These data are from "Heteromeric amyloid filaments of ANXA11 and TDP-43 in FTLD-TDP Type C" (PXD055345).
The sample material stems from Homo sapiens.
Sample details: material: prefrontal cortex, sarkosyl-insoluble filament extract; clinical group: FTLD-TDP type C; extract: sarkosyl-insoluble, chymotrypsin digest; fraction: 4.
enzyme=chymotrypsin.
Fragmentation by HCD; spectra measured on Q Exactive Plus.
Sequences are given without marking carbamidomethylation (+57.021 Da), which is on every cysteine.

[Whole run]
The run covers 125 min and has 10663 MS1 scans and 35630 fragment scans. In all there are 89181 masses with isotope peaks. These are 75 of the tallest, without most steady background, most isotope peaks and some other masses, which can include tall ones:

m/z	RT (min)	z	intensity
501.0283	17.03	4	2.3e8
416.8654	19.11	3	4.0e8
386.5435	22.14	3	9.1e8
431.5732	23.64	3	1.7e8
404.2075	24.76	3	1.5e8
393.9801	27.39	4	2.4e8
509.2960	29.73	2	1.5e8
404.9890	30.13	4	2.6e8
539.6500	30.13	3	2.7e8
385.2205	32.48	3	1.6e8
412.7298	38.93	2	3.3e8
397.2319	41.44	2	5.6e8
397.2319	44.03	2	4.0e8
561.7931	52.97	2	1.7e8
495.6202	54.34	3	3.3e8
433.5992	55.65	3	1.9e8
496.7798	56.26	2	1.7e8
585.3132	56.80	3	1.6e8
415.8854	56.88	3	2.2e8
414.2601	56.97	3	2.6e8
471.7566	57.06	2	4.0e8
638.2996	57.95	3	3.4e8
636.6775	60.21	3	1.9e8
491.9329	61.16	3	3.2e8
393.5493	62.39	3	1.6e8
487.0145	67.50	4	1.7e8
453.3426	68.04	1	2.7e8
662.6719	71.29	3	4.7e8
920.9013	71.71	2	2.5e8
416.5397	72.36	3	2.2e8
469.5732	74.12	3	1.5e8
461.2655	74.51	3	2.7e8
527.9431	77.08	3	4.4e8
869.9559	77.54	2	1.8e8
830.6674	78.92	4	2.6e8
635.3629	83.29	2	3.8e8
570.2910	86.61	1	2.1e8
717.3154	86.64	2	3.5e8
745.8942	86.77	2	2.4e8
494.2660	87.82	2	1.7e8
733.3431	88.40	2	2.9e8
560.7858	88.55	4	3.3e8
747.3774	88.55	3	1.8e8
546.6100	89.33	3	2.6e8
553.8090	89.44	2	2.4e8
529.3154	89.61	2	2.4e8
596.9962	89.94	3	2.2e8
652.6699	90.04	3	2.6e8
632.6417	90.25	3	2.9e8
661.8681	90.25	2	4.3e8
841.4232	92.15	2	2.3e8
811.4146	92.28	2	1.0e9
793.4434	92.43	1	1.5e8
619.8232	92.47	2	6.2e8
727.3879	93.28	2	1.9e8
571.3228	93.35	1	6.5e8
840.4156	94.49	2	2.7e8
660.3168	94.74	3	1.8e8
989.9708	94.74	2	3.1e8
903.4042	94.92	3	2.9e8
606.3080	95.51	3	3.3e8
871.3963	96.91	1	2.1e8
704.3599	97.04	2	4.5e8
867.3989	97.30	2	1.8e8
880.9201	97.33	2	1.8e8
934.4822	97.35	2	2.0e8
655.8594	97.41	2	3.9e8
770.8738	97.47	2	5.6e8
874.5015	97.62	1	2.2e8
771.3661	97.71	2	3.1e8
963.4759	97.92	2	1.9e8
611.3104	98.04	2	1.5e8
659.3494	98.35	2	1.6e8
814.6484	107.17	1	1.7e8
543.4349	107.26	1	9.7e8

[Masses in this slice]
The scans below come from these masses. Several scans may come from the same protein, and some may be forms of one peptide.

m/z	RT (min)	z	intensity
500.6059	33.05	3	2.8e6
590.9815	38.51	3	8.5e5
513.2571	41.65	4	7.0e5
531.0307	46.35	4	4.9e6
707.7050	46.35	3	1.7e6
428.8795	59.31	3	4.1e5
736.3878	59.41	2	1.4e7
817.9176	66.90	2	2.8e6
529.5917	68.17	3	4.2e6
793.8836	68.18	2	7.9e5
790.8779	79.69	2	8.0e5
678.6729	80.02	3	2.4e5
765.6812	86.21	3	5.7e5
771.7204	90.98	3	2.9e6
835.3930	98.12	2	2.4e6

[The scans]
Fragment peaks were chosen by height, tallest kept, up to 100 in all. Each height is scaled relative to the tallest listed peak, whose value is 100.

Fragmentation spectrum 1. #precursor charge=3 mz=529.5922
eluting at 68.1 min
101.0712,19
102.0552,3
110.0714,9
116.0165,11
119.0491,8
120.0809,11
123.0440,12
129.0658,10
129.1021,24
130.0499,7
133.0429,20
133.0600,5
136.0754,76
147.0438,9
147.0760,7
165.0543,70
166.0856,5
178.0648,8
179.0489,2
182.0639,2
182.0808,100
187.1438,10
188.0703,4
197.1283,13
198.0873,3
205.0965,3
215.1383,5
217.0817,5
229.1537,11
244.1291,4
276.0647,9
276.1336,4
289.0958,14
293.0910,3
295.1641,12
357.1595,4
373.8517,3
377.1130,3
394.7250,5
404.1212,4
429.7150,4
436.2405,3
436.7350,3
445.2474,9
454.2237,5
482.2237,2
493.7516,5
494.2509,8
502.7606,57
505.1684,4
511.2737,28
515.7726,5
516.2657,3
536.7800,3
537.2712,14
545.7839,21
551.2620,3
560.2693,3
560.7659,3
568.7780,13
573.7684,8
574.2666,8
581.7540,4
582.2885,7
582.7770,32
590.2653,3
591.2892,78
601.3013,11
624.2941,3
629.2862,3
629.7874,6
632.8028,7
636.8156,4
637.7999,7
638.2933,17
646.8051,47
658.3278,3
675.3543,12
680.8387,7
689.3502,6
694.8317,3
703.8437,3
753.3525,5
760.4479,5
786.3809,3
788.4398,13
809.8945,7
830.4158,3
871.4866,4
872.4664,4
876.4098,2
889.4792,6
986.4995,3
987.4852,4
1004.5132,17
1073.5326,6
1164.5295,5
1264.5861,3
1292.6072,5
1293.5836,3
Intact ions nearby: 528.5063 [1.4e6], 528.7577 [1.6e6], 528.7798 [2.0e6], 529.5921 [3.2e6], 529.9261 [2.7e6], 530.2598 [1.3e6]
Sequence: KDRFQLTDCQIY (prob. 99%)
Fragment matches: 182.0808 = y1+; 295.1641 = y2+; 244.1291 = b2+; 675.3543 = b5+; 788.4398 = b6+; 394.7250 = b6++; 889.4792 = b7+; 445.2474 = b7++; 1004.5132 = b8+; 502.7606 = b8++; 582.7770 = b9++; 1292.6072 = b10+; 646.8051 = b10++; 658.3278 = b5-NH3+; 871.4866 = b7-H2O+; 872.4664 = b7-NH3+; 436.2405 = b7-H2O++; 436.7350 = b7-NH3++; 986.4995 = b8-H2O+; 987.4852 = b8-NH3+; 493.7516 = b8-H2O++; 494.2509 = b8-NH3++; 573.7684 = b9-H2O++; 574.2666 = b9-NH3++; 637.7999 = b10-H2O++; 638.2933 = b10-NH3++; 694.8317 = b11-NH3++; 760.4479 = a6+; 187.1438 = internal-LT-CO; 197.1283 = internal-LT-H2O; 215.1383 = internal-LT; 217.0817 = internal-TD; 276.0647 = internal-DC; 276.1336 = internal-FQ; 289.0958 = internal-CQ; 377.1130 = internal-TDC; 404.1212 = internal-DCQ; 505.1684 = internal-TDCQ; 101.0712 = Imm-Q; 120.0809 = Imm-F; 133.0429 = Imm-C(cam); 136.0754 = Imm-Y

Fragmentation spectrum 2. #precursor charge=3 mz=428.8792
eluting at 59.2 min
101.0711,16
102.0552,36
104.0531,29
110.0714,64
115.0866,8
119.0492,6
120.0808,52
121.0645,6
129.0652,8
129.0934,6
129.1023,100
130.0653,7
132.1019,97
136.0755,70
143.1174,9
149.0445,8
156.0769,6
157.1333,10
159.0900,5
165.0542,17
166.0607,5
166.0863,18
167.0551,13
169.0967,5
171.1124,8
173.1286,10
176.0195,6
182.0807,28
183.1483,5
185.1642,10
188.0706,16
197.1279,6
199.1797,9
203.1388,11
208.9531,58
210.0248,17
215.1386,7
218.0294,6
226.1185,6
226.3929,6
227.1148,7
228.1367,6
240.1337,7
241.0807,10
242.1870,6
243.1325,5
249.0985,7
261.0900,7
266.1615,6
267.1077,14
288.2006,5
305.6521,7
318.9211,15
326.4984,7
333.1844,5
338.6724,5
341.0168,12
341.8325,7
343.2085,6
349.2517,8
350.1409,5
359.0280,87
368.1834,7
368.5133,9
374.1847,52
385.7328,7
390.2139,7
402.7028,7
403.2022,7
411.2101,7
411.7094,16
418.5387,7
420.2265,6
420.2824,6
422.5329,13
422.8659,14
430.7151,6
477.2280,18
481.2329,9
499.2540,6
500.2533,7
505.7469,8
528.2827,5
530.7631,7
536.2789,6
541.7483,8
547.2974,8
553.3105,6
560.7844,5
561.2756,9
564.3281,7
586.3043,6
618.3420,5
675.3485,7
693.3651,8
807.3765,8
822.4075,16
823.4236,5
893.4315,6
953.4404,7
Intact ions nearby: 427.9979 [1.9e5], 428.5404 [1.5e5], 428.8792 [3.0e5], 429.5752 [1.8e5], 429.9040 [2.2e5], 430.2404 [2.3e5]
Sequence: HKGIQEEMEAL (prob. 98%)
Fragment matches: 132.1019 = y1+; 203.1388 = y2+; 266.1615 = b2+; 564.3281 = b5+; 693.3651 = b6+; 822.4075 = b7+; 411.7094 = b7++; 953.4404 = b8+; 477.2280 = b8++; 541.7483 = b9++; 547.2974 = b5-NH3+; 675.3485 = b6-H2O+; 338.6724 = b6-NH3++; 402.7028 = b7-H2O++; 101.0711 = Imm-Q; 102.0552 = Imm-E; 104.0531 = Imm-M; 110.0714 = Imm-H; 403.2022 = b7-H2O++ M+1

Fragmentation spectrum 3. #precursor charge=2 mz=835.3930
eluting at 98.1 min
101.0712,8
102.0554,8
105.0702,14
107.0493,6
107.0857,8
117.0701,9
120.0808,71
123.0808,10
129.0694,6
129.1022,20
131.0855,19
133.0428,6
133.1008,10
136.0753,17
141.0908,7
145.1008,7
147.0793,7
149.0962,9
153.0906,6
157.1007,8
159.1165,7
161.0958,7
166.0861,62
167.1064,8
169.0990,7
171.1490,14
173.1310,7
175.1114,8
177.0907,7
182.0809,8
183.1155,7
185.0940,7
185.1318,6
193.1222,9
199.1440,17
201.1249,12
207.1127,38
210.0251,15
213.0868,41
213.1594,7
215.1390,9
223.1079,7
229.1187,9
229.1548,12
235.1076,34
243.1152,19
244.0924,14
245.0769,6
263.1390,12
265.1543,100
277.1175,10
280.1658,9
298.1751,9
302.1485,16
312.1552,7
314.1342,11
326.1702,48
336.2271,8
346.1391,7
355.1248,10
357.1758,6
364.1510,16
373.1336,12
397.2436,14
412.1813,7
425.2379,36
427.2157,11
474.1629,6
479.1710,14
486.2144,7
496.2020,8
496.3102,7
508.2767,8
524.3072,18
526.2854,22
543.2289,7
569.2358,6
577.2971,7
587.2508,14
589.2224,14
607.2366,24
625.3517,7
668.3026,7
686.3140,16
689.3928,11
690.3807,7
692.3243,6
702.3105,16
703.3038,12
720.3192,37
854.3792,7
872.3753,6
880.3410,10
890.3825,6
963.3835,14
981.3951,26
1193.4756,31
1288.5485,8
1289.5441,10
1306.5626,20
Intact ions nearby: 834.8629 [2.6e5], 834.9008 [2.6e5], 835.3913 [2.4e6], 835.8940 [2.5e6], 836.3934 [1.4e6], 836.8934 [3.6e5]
Sequence: SFEDQICTPDLVVF (prob. 99%)
Fragment matches: 166.0861 = y1+; 265.1543 = y2+; 689.3928 = y6+; 235.1076 = b2+; 364.1510 = b3+; 479.1710 = b4+; 607.2366 = b5+; 720.3192 = b6+; 880.3410 = b7+; 981.3951 = b8+; 1193.4756 = b10+; 1306.5626 = b11+; 346.1391 = b3-H2O+; 589.2224 = b5-H2O+; 702.3105 = b6-H2O+; 963.3835 = b8-H2O+; 1288.5485 = b11-H2O+; 1289.5441 = b11-NH3+; 207.1127 = a2+; 692.3243 = a6+; 171.1490 = internal-VV-CO; 199.1440 = internal-VV; 201.1249 = internal-DL-CO; 213.0868 = internal-PD; 213.1594 = internal-LV; 229.1187 = internal-DL; 244.0924 = internal-DQ; 245.0769 = internal-ED; 277.1175 = internal-FE; 314.1342 = internal-TPD; 326.1702 = internal-PDL; 355.1248 = internal-EDQ-H2O; 357.1758 = internal-DQI; 373.1336 = internal-EDQ; 425.2379 = internal-PDLV; 427.2157 = internal-TPDL; 474.1629 = internal-CTPD; 524.3072 = internal-PDLVV; 101.0712 = Imm-Q; 102.0554 = Imm-E; 120.0808 = Imm-F; 133.0428 = Imm-C(cam)

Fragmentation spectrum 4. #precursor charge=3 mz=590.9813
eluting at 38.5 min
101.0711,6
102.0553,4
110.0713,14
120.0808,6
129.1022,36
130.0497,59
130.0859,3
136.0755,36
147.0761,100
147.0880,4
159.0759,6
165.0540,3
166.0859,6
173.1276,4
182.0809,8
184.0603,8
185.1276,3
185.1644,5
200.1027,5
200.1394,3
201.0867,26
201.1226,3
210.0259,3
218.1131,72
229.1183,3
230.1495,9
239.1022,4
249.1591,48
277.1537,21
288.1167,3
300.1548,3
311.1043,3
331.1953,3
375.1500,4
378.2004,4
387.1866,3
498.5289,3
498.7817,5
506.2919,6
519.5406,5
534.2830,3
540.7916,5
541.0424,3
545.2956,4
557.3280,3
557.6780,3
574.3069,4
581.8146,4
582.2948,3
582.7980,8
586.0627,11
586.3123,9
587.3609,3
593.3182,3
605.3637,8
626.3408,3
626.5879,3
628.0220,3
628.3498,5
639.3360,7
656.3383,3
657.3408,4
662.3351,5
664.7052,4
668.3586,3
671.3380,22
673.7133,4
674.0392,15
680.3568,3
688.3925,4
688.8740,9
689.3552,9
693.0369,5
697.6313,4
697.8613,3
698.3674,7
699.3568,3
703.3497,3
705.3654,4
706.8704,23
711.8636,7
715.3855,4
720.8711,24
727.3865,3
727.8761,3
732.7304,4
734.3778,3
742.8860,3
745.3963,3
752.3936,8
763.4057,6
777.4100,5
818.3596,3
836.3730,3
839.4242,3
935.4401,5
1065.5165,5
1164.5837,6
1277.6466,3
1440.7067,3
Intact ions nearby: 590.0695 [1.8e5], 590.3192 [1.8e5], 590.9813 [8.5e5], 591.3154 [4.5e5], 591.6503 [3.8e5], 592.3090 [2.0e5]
Sequence: YITKVM[+15.9949]SKSSAEVIAQ (prob. 99%)
Fragment matches: 147.0761 = y1+; 218.1131 = y2+; 331.1953 = y3+; 277.1537 = b2+; 378.2004 = b3+; 506.2919 = b4+; 605.3637 = b5+; 752.3936 = b6+; 839.4242 = b7+; 671.3380 = b12++; 720.8711 = b13++; 777.4100 = b14++; 130.0497 = y1-NH3+; 200.1027 = y2-H2O+; 201.0867 = y2-NH3+; 699.3568 = y7-H2O+; 587.3609 = b5-H2O+; 734.3778 = b6-H2O+; 662.3351 = b12-H2O++; 711.8636 = b13-H2O++; 249.1591 = a2+; 159.0759 = internal-SA; 185.1276 = internal-IA; 201.1226 = internal-EV-CO; 229.1183 = internal-EV; 230.1495 = internal-TK; 288.1167 = internal-SAE; 300.1548 = internal-AEV; 375.1500 = internal-SSAE; 387.1866 = internal-SAEV; 101.0711 = Imm-Q; 102.0553 = Imm-E; 136.0755 = Imm-Y

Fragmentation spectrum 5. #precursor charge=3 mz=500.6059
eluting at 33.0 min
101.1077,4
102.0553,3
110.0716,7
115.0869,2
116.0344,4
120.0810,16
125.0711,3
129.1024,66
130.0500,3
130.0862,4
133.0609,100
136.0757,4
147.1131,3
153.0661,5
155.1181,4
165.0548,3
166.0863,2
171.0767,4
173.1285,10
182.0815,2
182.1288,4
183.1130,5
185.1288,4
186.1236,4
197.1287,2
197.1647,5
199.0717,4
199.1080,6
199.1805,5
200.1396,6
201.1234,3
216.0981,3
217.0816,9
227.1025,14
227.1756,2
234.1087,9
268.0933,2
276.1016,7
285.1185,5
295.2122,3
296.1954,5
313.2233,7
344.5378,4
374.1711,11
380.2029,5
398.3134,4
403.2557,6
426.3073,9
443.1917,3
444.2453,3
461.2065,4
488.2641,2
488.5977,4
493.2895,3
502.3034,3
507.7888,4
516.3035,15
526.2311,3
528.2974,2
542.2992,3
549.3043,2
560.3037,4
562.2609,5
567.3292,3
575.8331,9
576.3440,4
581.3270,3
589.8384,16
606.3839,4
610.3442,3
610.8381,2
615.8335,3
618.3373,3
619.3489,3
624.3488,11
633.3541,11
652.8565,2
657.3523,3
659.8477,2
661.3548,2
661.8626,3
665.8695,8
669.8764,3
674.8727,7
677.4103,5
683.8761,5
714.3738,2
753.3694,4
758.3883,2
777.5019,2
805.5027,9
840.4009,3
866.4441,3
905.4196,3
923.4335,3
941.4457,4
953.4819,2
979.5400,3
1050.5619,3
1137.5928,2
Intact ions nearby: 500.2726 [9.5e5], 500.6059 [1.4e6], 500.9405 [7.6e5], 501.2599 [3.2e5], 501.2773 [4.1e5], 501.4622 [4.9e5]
Sequence: no confident match

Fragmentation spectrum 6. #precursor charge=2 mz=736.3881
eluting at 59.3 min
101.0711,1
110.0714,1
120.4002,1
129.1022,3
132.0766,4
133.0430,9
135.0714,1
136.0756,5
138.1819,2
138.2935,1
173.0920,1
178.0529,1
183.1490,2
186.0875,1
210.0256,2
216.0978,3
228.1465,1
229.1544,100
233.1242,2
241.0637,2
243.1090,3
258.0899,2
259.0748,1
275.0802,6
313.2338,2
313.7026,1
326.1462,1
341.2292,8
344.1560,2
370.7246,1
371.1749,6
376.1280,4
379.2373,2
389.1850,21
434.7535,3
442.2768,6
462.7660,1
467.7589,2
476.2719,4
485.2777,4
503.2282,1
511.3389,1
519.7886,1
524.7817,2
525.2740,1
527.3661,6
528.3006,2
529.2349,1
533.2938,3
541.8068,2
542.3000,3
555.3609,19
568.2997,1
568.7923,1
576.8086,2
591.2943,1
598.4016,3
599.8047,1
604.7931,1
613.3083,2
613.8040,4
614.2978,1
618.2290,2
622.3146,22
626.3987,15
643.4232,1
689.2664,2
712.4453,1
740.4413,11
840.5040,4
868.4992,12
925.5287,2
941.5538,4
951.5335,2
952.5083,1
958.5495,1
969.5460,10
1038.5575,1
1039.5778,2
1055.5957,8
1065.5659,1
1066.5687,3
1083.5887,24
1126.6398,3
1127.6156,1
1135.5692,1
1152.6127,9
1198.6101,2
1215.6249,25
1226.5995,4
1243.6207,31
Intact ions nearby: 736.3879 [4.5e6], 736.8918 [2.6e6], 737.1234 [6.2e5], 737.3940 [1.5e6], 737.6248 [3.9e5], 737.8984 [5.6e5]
Sequence: RAITIANQTNCPL (prob. 99%)
Fragment matches: 229.1544 = y2+; 389.1850 = y3+; 503.2282 = y4+; 228.1465 = b2+; 341.2292 = b3+; 442.2768 = b4+; 555.3609 = b5+; 626.3987 = b6+; 313.7026 = b6++; 740.4413 = b7+; 370.7246 = b7++; 868.4992 = b8+; 434.7535 = b8++; 969.5460 = b9+; 485.2777 = b9++; 1083.5887 = b10+; 542.3000 = b10++; 1243.6207 = b11+; 622.3146 = b11++; 371.1749 = y3-H2O+; 951.5335 = b9-H2O+; 476.2719 = b9-H2O++; 1066.5687 = b10-NH3+; 533.2938 = b10-H2O++; 1226.5995 = b11-NH3+; 613.3083 = b11-H2O++; 613.8040 = b11-NH3++; 313.2338 = a3+; 527.3661 = a5+; 598.4016 = a6+; 712.4453 = a7+; 840.5040 = a8+; 941.5538 = a9+; 1055.5957 = a10+; 1215.6249 = a11+; 186.0875 = internal-AN; 216.0978 = internal-TN; 243.1090 = internal-NQ; 258.0899 = internal-CP; 275.0802 = internal-NC; 326.1462 = internal-NQT-H2O; 344.1560 = internal-NQT; 376.1280 = internal-TNC; 101.0711 = Imm-Q; 133.0430 = Imm-C(cam)

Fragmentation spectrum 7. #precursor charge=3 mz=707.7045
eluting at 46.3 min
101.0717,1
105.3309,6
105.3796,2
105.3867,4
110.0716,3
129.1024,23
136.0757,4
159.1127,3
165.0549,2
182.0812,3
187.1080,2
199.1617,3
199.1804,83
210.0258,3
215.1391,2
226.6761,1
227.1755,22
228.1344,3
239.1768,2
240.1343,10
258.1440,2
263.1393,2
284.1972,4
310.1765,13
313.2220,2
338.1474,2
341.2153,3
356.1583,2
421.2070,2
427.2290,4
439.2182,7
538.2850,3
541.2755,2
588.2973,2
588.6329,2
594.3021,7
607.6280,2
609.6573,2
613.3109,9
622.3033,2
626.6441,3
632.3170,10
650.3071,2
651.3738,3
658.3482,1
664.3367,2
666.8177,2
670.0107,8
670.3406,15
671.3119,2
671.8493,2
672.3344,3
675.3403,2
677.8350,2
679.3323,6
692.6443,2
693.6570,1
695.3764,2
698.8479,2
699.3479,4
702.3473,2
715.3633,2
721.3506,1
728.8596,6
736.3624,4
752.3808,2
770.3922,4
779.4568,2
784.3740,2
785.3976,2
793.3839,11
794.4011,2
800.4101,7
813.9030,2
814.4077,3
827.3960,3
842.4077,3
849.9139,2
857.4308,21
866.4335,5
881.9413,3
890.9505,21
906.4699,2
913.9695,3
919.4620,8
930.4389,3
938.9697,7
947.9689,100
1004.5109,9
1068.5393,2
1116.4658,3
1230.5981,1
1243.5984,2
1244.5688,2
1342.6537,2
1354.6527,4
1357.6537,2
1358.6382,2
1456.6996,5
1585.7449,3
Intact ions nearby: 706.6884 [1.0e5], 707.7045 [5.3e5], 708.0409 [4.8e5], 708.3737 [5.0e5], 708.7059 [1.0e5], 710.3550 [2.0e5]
Sequence: IIGGPGSGKGTQCEKLVEKY (prob. 99%)
Fragment matches: 182.0812 = y1+; 310.1765 = y2+; 439.2182 = y3+; 538.2850 = y4+; 651.3738 = y5+; 779.4568 = y6+; 1068.5393 = y8+; 1354.6527 = y11+; 677.8350 = y11++; 770.3922 = y13++; 813.9030 = y14++; 842.4077 = y15++; 890.9505 = y16++; 919.4620 = y17++; 613.3109 = y17+++; 947.9689 = y18++; 632.3170 = y18+++; 1004.5109 = y19++; 670.0107 = y19+++; 227.1755 = b2+; 284.1972 = b3+; 341.2153 = b4+; 1342.6537 = b14+; 906.4699 = b18++; 421.2070 = y3-H2O+; 881.9413 = y16-H2O++; 938.9697 = y18-H2O++; 199.1804 = a2+; 313.2220 = a4+; 228.1344 = internal-IGG; 240.1343 = internal-EK-H2O; 258.1440 = internal-EK; 427.2290 = internal-PGSGK; 101.0717 = Imm-Q; 136.0757 = Imm-Y; 670.3406 = y19+++ M+1; 814.4077 = y14++ M+1

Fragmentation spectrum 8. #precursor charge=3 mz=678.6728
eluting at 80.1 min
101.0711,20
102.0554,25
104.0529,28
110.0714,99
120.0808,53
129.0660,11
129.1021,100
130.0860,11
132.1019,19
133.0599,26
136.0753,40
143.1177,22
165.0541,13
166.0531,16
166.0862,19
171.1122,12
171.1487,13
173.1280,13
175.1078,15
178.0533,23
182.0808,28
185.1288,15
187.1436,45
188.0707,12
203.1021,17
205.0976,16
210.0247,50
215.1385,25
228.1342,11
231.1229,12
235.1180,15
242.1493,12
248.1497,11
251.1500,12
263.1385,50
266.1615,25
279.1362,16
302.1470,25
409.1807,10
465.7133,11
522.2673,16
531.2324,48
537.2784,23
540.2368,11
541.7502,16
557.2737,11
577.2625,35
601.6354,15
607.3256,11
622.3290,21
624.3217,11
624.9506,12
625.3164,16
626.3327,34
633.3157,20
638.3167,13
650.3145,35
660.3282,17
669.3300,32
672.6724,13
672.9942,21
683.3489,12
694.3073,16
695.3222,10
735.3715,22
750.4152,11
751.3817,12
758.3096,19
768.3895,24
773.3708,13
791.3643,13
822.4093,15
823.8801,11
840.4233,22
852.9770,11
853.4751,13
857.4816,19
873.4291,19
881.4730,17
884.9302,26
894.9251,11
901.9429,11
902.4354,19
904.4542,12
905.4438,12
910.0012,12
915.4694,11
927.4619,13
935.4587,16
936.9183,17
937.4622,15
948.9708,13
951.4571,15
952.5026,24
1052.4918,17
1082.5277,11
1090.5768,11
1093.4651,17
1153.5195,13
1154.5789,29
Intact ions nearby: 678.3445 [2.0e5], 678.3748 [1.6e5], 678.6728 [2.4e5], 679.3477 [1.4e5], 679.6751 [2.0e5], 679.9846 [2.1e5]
Relative to scan 2, this peptide measures about 749.38 Da heavier. The peaks in common include scan 2's b2+, b7+ and b9++. Shifted by that mass: scan 2's y1+ to 881.4730 (y8+ here), y2+ to 952.5026 (y9+ here).
Sequence: HKGIQEEMEALVKDHGVN (prob. 99%)
Fragment matches: 133.0599 = y1+; 669.3300 = y6+; 768.3895 = y7+; 881.4730 = y8+; 952.5026 = y9+; 884.9302 = y16++; 948.9708 = y17++; 266.1615 = b2+; 822.4093 = b7+; 541.7502 = b9++; 1153.5195 = b10+; 577.2625 = b10++; 683.3489 = b12++; 873.4291 = b15++; 901.9429 = b16++; 951.4571 = b17++; 409.1807 = y4-NH3+; 205.0976 = y4-NH3++; 751.3817 = y7-NH3+; 791.3643 = y14-NH3++; 248.1497 = b2-H2O+; 935.4587 = b8-H2O+; 672.6724 = precursor-H2O+++; 672.9942 = precursor-NH3+++; 101.0711 = Imm-Q; 102.0554 = Imm-E; 104.0529 = Imm-M; 110.0714 = Imm-H

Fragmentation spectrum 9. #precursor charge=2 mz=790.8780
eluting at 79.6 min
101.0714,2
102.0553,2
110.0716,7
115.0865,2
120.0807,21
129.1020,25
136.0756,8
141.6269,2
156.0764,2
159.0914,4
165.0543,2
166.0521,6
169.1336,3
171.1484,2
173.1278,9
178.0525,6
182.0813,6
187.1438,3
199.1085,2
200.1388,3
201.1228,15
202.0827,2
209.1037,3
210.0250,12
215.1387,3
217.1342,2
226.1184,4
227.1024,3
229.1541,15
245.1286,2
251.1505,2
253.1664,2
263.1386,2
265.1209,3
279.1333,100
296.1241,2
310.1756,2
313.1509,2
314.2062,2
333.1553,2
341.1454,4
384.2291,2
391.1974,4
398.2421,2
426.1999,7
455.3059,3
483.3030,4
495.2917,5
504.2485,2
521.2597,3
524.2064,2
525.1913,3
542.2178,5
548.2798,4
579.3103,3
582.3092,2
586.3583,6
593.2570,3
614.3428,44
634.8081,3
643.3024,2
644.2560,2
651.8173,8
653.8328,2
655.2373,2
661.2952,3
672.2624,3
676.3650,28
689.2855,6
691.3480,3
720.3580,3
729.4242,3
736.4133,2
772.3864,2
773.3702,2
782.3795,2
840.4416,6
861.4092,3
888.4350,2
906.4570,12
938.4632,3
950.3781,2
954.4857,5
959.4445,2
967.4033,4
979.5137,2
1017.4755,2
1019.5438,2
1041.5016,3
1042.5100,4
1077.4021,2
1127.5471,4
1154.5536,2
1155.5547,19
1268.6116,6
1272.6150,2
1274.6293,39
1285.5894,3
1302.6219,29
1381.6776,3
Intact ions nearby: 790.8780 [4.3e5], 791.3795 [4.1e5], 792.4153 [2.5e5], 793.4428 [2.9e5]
Sequence: LRNVMPENSNFPY (prob. 99%)
Fragment matches: 182.0813 = y1+; 279.1333 = y2+; 426.1999 = y3+; 967.4033 = y8+; 384.2291 = b3+; 483.3030 = b4+; 614.3428 = b5+; 840.4416 = b7+; 954.4857 = b8+; 1041.5016 = b9+; 521.2597 = b9++; 1155.5547 = b10+; 1302.6219 = b11+; 651.8173 = b11++; 950.3781 = y8-NH3+; 253.1664 = b2-NH3+; 1285.5894 = b11-NH3+; 643.3024 = b11-NH3++; 1381.6776 = b12-H2O+; 691.3480 = b12-H2O++; 455.3059 = a4+; 1274.6293 = a11+; 782.3795 = precursor-NH3++; 199.1085 = internal-PE-CO; 202.0827 = internal-NS; 217.1342 = internal-FP-CO; 227.1024 = internal-PE; 245.1286 = internal-FP; 341.1454 = internal-PEN; 542.2178 = internal-PENSN; 689.2855 = internal-PENSNF; 102.0553 = Imm-E; 120.0807 = Imm-F; 136.0756 = Imm-Y

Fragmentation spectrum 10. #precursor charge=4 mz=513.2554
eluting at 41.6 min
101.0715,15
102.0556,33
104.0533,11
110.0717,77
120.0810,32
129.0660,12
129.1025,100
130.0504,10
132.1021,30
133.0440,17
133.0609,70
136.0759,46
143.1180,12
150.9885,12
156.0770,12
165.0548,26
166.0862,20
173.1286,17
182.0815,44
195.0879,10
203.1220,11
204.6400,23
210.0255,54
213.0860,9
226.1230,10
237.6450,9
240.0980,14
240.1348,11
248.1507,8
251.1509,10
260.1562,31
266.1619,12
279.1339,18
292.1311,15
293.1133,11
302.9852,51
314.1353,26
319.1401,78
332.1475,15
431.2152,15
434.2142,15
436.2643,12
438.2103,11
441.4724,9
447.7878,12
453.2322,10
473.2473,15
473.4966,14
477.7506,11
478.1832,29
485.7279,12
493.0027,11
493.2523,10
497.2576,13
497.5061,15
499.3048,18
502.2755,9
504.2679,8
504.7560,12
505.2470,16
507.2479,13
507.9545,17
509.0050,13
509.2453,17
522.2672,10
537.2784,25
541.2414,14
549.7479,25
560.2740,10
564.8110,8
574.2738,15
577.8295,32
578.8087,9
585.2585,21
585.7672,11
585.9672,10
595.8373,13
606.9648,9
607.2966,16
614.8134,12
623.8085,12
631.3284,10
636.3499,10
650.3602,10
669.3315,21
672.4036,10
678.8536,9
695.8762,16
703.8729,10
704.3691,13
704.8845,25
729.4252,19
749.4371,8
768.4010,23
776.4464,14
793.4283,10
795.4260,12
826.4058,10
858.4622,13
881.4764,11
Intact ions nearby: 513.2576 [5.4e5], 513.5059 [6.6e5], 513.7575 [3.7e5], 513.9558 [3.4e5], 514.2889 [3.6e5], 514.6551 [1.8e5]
Relative to scan 8, this peptide measures about 16.00 Da heavier. The peaks in common include scan 8's b2+, y1+, y6+, y7+ and y8+. Moved by the same mass, divided by the ion's charge: scan 8's b9++ to 549.7479, b10++ to 585.2585.
Sequence: HKGIQEEM[+15.9949]EALVKDHGVN (prob. 98%)
Fragment matches: 133.0609 = y1+; 541.2414 = y5+; 669.3315 = y6+; 768.4010 = y7+; 881.4764 = y8+; 614.8134 = y11++; 266.1619 = b2+; 436.2643 = b4+; 549.7479 = b9++; 585.2585 = b10++; 606.9648 = b16+++; 248.1507 = b2-H2O+; 497.2576 = precursor-CH4SO++++; 509.0050 = precursor-NH3++++; 101.0715 = Imm-Q; 102.0556 = Imm-E; 104.0533 = Imm-M; 110.0717 = Imm-H; 497.5061 = precursor-CH4SO++++ M+1; 607.2966 = b16+++ M+1

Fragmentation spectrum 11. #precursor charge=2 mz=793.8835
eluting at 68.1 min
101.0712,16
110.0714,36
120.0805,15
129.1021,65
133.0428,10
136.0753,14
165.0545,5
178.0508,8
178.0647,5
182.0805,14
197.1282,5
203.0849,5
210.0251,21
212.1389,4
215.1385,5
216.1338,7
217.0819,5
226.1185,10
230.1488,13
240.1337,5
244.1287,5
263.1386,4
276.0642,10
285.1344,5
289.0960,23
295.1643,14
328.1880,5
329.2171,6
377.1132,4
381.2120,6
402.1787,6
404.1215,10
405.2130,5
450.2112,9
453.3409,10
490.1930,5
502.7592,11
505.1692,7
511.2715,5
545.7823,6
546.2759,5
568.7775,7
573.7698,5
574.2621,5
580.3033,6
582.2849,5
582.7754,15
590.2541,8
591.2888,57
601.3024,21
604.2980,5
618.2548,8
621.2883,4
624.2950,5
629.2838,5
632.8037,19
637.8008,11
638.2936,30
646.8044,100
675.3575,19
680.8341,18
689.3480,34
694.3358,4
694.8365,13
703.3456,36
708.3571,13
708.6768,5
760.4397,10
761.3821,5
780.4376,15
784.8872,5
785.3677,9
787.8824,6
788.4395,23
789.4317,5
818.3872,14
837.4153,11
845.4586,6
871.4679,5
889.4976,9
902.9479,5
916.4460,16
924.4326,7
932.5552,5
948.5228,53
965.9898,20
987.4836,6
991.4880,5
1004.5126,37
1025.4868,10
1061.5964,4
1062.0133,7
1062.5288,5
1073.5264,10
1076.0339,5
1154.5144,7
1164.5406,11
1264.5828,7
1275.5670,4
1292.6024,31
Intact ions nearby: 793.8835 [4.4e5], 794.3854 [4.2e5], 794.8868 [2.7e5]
The same neutral mass as scan 1, in a different charge state and at about the same time. Recurring here: that scan's b6+, b8+, b8++, b9++, b10+, b10++, y1+ and y2+.
Sequence: KDRFQLTDCQIY (prob. 99%)
Fragment matches: 182.0805 = y1+; 295.1643 = y2+; 244.1287 = b2+; 675.3575 = b5+; 788.4395 = b6+; 1004.5126 = b8+; 502.7592 = b8++; 1164.5406 = b9+; 582.7754 = b9++; 1292.6024 = b10+; 646.8044 = b10++; 703.3456 = b11++; 405.2130 = y3-H2O+; 226.1185 = b2-H2O+; 871.4679 = b7-H2O+; 987.4836 = b8-NH3+; 573.7698 = b9-H2O++; 574.2621 = b9-NH3++; 1275.5670 = b10-NH3+; 637.8008 = b10-H2O++; 638.2936 = b10-NH3++; 694.3358 = b11-H2O++; 694.8365 = b11-NH3++; 216.1338 = a2+; 760.4397 = a6+; 785.3677 = precursor-NH3++; 377.1132 = internal-TDC; 402.1787 = internal-CQI; 404.1215 = internal-DCQ; 490.1930 = internal-LTDC; 505.1692 = internal-TDCQ; 101.0712 = Imm-Q; 120.0805 = Imm-F; 133.0428 = Imm-C(cam); 136.0753 = Imm-Y

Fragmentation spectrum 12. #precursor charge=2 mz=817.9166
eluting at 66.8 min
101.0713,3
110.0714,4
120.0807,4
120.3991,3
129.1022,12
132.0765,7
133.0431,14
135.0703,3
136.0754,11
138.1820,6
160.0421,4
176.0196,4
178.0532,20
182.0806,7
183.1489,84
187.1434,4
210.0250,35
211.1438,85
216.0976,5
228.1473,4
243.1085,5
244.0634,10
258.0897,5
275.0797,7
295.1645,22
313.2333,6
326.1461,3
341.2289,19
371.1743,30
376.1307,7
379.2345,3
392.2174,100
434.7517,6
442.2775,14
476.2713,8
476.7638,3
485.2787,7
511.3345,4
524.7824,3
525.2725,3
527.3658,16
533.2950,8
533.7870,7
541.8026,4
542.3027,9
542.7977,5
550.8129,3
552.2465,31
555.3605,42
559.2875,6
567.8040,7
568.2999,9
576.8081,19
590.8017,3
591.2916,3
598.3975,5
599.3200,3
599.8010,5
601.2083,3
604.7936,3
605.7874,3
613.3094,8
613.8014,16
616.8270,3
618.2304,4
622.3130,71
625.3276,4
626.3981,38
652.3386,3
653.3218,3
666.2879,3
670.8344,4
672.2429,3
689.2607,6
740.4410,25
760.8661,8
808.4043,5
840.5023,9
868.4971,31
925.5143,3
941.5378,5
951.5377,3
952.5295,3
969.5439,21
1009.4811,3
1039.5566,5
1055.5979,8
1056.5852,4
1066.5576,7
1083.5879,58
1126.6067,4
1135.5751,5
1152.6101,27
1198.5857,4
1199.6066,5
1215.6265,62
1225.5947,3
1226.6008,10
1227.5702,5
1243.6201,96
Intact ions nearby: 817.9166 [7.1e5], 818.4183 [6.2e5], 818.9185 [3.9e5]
Against scan 6, this peptide measures about 163.06 Da heavier. Shared peaks include scan 6's b8+, b8++, b9+, b9++, b10+, b10++, b11+ and b11++. Shifted by that mass: scan 6's y2+ to 392.2174 (y3+ here), y3+ to 552.2465 (y4+ here), y4+ to 666.2879 (y5+ here).
Sequence: RAITIANQTNCPLY (prob. 99%)
Fragment matches: 182.0806 = y1+; 295.1645 = y2+; 392.2174 = y3+; 552.2465 = y4+; 666.2879 = y5+; 228.1473 = b2+; 341.2289 = b3+; 442.2775 = b4+; 555.3605 = b5+; 626.3981 = b6+; 740.4410 = b7+; 868.4971 = b8+; 434.7517 = b8++; 969.5439 = b9+; 485.2787 = b9++; 1083.5879 = b10+; 542.3027 = b10++; 1243.6201 = b11+; 622.3130 = b11++; 670.8344 = b12++; 951.5377 = b9-H2O+; 476.2713 = b9-H2O++; 476.7638 = b9-NH3++; 1066.5576 = b10-NH3+; 533.2950 = b10-H2O++; 533.7870 = b10-NH3++; 1226.6008 = b11-NH3+; 613.3094 = b11-H2O++; 613.8014 = b11-NH3++; 313.2333 = a3+; 527.3658 = a5+; 840.5023 = a8+; 1055.5979 = a10+; 1215.6265 = a11+; 183.1489 = internal-PL-CO; 211.1438 = internal-PL; 216.0976 = internal-TN; 243.1085 = internal-NQ; 258.0897 = internal-CP; 275.0797 = internal-NC; 371.1743 = internal-CPL; 376.1307 = internal-TNC; 101.0713 = Imm-Q; 133.0431 = Imm-C(cam); 136.0754 = Imm-Y

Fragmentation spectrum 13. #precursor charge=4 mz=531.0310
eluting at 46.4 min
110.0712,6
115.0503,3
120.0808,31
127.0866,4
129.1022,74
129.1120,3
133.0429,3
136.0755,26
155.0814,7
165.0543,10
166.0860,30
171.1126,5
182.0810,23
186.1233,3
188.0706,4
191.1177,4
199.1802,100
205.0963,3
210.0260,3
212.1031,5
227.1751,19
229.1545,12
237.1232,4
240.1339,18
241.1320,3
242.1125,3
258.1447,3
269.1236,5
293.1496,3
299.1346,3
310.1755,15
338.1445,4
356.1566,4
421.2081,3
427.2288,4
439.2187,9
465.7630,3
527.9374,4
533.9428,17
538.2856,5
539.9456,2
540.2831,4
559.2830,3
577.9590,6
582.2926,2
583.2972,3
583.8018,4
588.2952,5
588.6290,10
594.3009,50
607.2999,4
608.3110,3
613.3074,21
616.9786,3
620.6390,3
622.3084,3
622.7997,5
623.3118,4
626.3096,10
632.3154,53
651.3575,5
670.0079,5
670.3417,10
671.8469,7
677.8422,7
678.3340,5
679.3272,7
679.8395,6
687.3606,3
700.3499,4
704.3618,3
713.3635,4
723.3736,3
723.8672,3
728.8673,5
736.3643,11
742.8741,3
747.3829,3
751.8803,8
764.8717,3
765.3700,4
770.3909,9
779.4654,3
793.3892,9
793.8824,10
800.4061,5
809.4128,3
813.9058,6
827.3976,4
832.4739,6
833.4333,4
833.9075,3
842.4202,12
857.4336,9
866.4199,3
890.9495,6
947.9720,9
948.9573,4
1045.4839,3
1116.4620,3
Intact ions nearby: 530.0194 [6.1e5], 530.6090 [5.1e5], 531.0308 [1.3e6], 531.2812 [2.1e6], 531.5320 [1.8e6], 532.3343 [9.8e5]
Same neutral mass as scan 7, at another charge and at about the same time. Recurring here: that scan's y13++, y14++, y15++, y16++, y17+++, y18++, y18+++ and y19+++.
Sequence: IIGGPGSGKGTQCEKLVEKY (prob. 99%)
Fragment matches: 182.0810 = y1+; 310.1755 = y2+; 439.2187 = y3+; 538.2856 = y4+; 779.4654 = y6+; 677.8422 = y11++; 770.3909 = y13++; 813.9058 = y14++; 842.4202 = y15++; 890.9495 = y16++; 594.3009 = y16+++; 613.3074 = y17+++; 947.9720 = y18++; 632.3154 = y18+++; 670.0079 = y19+++; 227.1751 = b2+; 607.2999 = b13++; 293.1496 = y2-NH3+; 421.2081 = y3-H2O+; 833.9075 = y15-NH3++; 833.4333 = b17-NH3++; 199.1802 = a2+; 115.0503 = internal-GG; 127.0866 = internal-GP-CO; 155.0814 = internal-GP; 171.1126 = internal-IG; 186.1233 = internal-GK; 212.1031 = internal-GGP; 240.1339 = internal-EK-H2O; 242.1125 = internal-PGS; 258.1447 = internal-EK; 269.1236 = internal-GGPG; 299.1346 = internal-GPGS; 427.2288 = internal-PGSGK; 133.0429 = Imm-C(cam); 136.0755 = Imm-Y; 670.3417 = y19+++ M+1

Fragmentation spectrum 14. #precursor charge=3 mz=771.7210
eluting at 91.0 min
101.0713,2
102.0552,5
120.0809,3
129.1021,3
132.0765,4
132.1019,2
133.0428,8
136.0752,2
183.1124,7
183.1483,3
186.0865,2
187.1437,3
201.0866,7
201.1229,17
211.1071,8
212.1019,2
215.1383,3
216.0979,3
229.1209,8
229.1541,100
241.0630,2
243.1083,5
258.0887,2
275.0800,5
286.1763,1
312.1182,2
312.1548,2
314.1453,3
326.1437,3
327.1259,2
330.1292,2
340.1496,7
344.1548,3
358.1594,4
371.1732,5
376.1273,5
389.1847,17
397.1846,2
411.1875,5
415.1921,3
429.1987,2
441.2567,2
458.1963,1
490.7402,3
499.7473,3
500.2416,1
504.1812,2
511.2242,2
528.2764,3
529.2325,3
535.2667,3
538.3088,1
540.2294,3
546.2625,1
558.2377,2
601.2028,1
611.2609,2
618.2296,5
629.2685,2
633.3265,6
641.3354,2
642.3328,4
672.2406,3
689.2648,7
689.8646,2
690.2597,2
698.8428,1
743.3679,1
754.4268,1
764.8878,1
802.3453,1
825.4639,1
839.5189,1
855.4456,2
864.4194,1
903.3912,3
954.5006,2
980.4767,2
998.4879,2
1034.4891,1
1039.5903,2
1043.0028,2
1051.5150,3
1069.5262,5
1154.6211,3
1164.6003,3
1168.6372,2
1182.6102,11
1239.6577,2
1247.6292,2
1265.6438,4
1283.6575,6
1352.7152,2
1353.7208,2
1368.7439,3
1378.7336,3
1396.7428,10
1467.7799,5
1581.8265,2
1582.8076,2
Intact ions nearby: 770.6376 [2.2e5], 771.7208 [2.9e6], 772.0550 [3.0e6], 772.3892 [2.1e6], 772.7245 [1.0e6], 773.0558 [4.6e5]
Relative to scan 6, the neutral mass is about 841.38 Da heavier. Shared peaks include that scan's y2+ and y3+. Shifted by that mass: scan 6's b2+ to 1069.5262 (b10+ here), b3+ to 1182.6102 (b11+ here), b4+ to 1283.6575 (b12+ here), b5+ to 1396.7428 (b13+ here), b6+ to 1467.7799 (b14+ here).
Sequence: EVEAEAVNRAITIANQTNCPL (prob. 99%)
Fragment matches: 132.1019 = y1+; 229.1541 = y2+; 389.1847 = y3+; 229.1209 = b2+; 358.1594 = b3+; 429.1987 = b4+; 558.2377 = b5+; 998.4879 = b9+; 499.7473 = b9++; 1069.5262 = b10+; 535.2667 = b10++; 1182.6102 = b11+; 1283.6575 = b12+; 642.3328 = b12++; 1396.7428 = b13+; 1467.7799 = b14+; 1581.8265 = b15+; 855.4456 = b16++; 1043.0028 = b19++; 371.1732 = y3-H2O+; 211.1071 = b2-H2O+; 340.1496 = b3-H2O+; 411.1875 = b4-H2O+; 540.2294 = b5-H2O+; 611.2609 = b6-H2O+; 980.4767 = b9-H2O+; 490.7402 = b9-H2O++; 1051.5150 = b10-H2O+; 1164.6003 = b11-H2O+; 1265.6438 = b12-H2O+; 633.3265 = b12-H2O++; 1378.7336 = b13-H2O+; 689.8646 = b13-H2O++; 1034.4891 = b19-NH3++; 102.0552 = a1+; 201.1229 = a2+; 1154.6211 = a11+; 1368.7439 = a13+; 186.0865 = internal-AN; 187.1437 = internal-IT-CO; 201.0866 = internal-EA; 215.1383 = internal-IT; 216.0979 = internal-TN; 243.1083 = internal-NQ; 258.0887 = internal-CP; 275.0800 = internal-NC; 286.1763 = internal-AIT; 312.1182 = internal-EAE-H2O; 314.1453 = internal-ANQ; 326.1437 = internal-NQT-H2O; 330.1292 = internal-EAE; 344.1548 = internal-NQT; 376.1273 = internal-TNC; 415.1921 = internal-ANQT; 441.2567 = internal-AVNR; 458.1963 = internal-NQTN; 101.0713 = Imm-Q; 133.0428 = Imm-C(cam)

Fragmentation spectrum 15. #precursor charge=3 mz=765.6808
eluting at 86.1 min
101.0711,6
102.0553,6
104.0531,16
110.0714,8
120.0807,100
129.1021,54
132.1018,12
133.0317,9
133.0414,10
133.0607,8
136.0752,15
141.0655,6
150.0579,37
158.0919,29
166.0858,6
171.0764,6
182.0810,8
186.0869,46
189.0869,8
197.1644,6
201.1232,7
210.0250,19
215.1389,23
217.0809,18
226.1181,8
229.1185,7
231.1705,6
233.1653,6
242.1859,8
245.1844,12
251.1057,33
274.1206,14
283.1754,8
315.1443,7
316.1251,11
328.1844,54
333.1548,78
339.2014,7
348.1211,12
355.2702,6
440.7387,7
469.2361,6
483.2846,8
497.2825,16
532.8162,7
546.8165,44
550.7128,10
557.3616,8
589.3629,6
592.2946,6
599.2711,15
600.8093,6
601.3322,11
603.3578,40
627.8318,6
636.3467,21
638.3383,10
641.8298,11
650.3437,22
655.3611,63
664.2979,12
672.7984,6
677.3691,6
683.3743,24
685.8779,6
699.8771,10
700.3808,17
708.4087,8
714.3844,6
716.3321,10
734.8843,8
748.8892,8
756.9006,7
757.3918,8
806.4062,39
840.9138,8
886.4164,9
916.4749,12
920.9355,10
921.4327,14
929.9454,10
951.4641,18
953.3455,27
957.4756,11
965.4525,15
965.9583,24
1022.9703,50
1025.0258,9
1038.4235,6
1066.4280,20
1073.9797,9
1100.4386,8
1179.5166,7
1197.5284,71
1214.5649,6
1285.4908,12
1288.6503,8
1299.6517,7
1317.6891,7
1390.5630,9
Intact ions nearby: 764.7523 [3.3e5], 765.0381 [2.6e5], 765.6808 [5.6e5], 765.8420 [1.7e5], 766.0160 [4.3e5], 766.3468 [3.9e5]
Sequence: GRRIGDPQLVICMDCSADTM (prob. 99%)
Fragment matches: 150.0579 = y1+; 251.1057 = y2+; 655.3611 = b6+; 328.1844 = b6++; 440.7387 = b8++; 497.2825 = b9++; 546.8165 = b10++; 603.3578 = b11++; 683.3743 = b12++; 748.8892 = b13++; 806.4062 = b14++; 886.4164 = b15++; 929.9454 = b16++; 965.4525 = b17++; 1022.9703 = b18++; 348.1211 = y3-H2O+; 638.3383 = b6-NH3+; 920.9355 = b16-H2O++; 921.4327 = b16-NH3++; 339.2014 = internal-PQL; 101.0711 = Imm-Q; 104.0531 = Imm-M; 133.0414 = Imm-C(cam); 965.9583 = b17++ M+1

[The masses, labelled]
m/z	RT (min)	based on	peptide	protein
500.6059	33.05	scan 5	not assigned	-
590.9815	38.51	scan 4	YITKVM[+15.9949]SKSSAEVIAQ	DPYSL2
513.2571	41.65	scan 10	HKGIQEEM[+15.9949]EALVKDHGVN	DPYSL2
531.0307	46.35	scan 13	IIGGPGSGKGTQCEKLVEKY	AK5
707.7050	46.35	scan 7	IIGGPGSGKGTQCEKLVEKY	AK5
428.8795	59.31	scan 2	HKGIQEEMEAL	DPYSL2
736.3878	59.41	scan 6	RAITIANQTNCPL	DPYSL2
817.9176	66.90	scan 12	RAITIANQTNCPLY	DPYSL2
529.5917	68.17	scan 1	KDRFQLTDCQIY	DPYSL2
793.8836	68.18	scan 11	KDRFQLTDCQIY	DPYSL2
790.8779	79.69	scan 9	LRNVMPENSNFPY	AK5
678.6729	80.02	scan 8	HKGIQEEMEALVKDHGVN	DPYSL2
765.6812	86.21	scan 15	GRRIGDPQLVICMDCSADTM	AK5
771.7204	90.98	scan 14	EVEAEAVNRAITIANQTNCPL	DPYSL2
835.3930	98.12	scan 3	SFEDQICTPDLVVF	AK5

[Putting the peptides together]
- Scans 1, 2, 4, 6, 8, 10, 11, 12 and 14: 7 peptides of Dihydropyrimidinase-related protein 2 (DPYSL2, Q16555). These scans cover residues 145-162, 171-182 and 230-266 of its 572 residues.
- Scans 3, 7, 9, 13 and 15: 4 peptides of Adenylate kinase isoenzyme 5 (AK5, Q9Y6K8). These scans cover residues 80-92, 229-242, 381-400 and 474-493 of its 562 residues.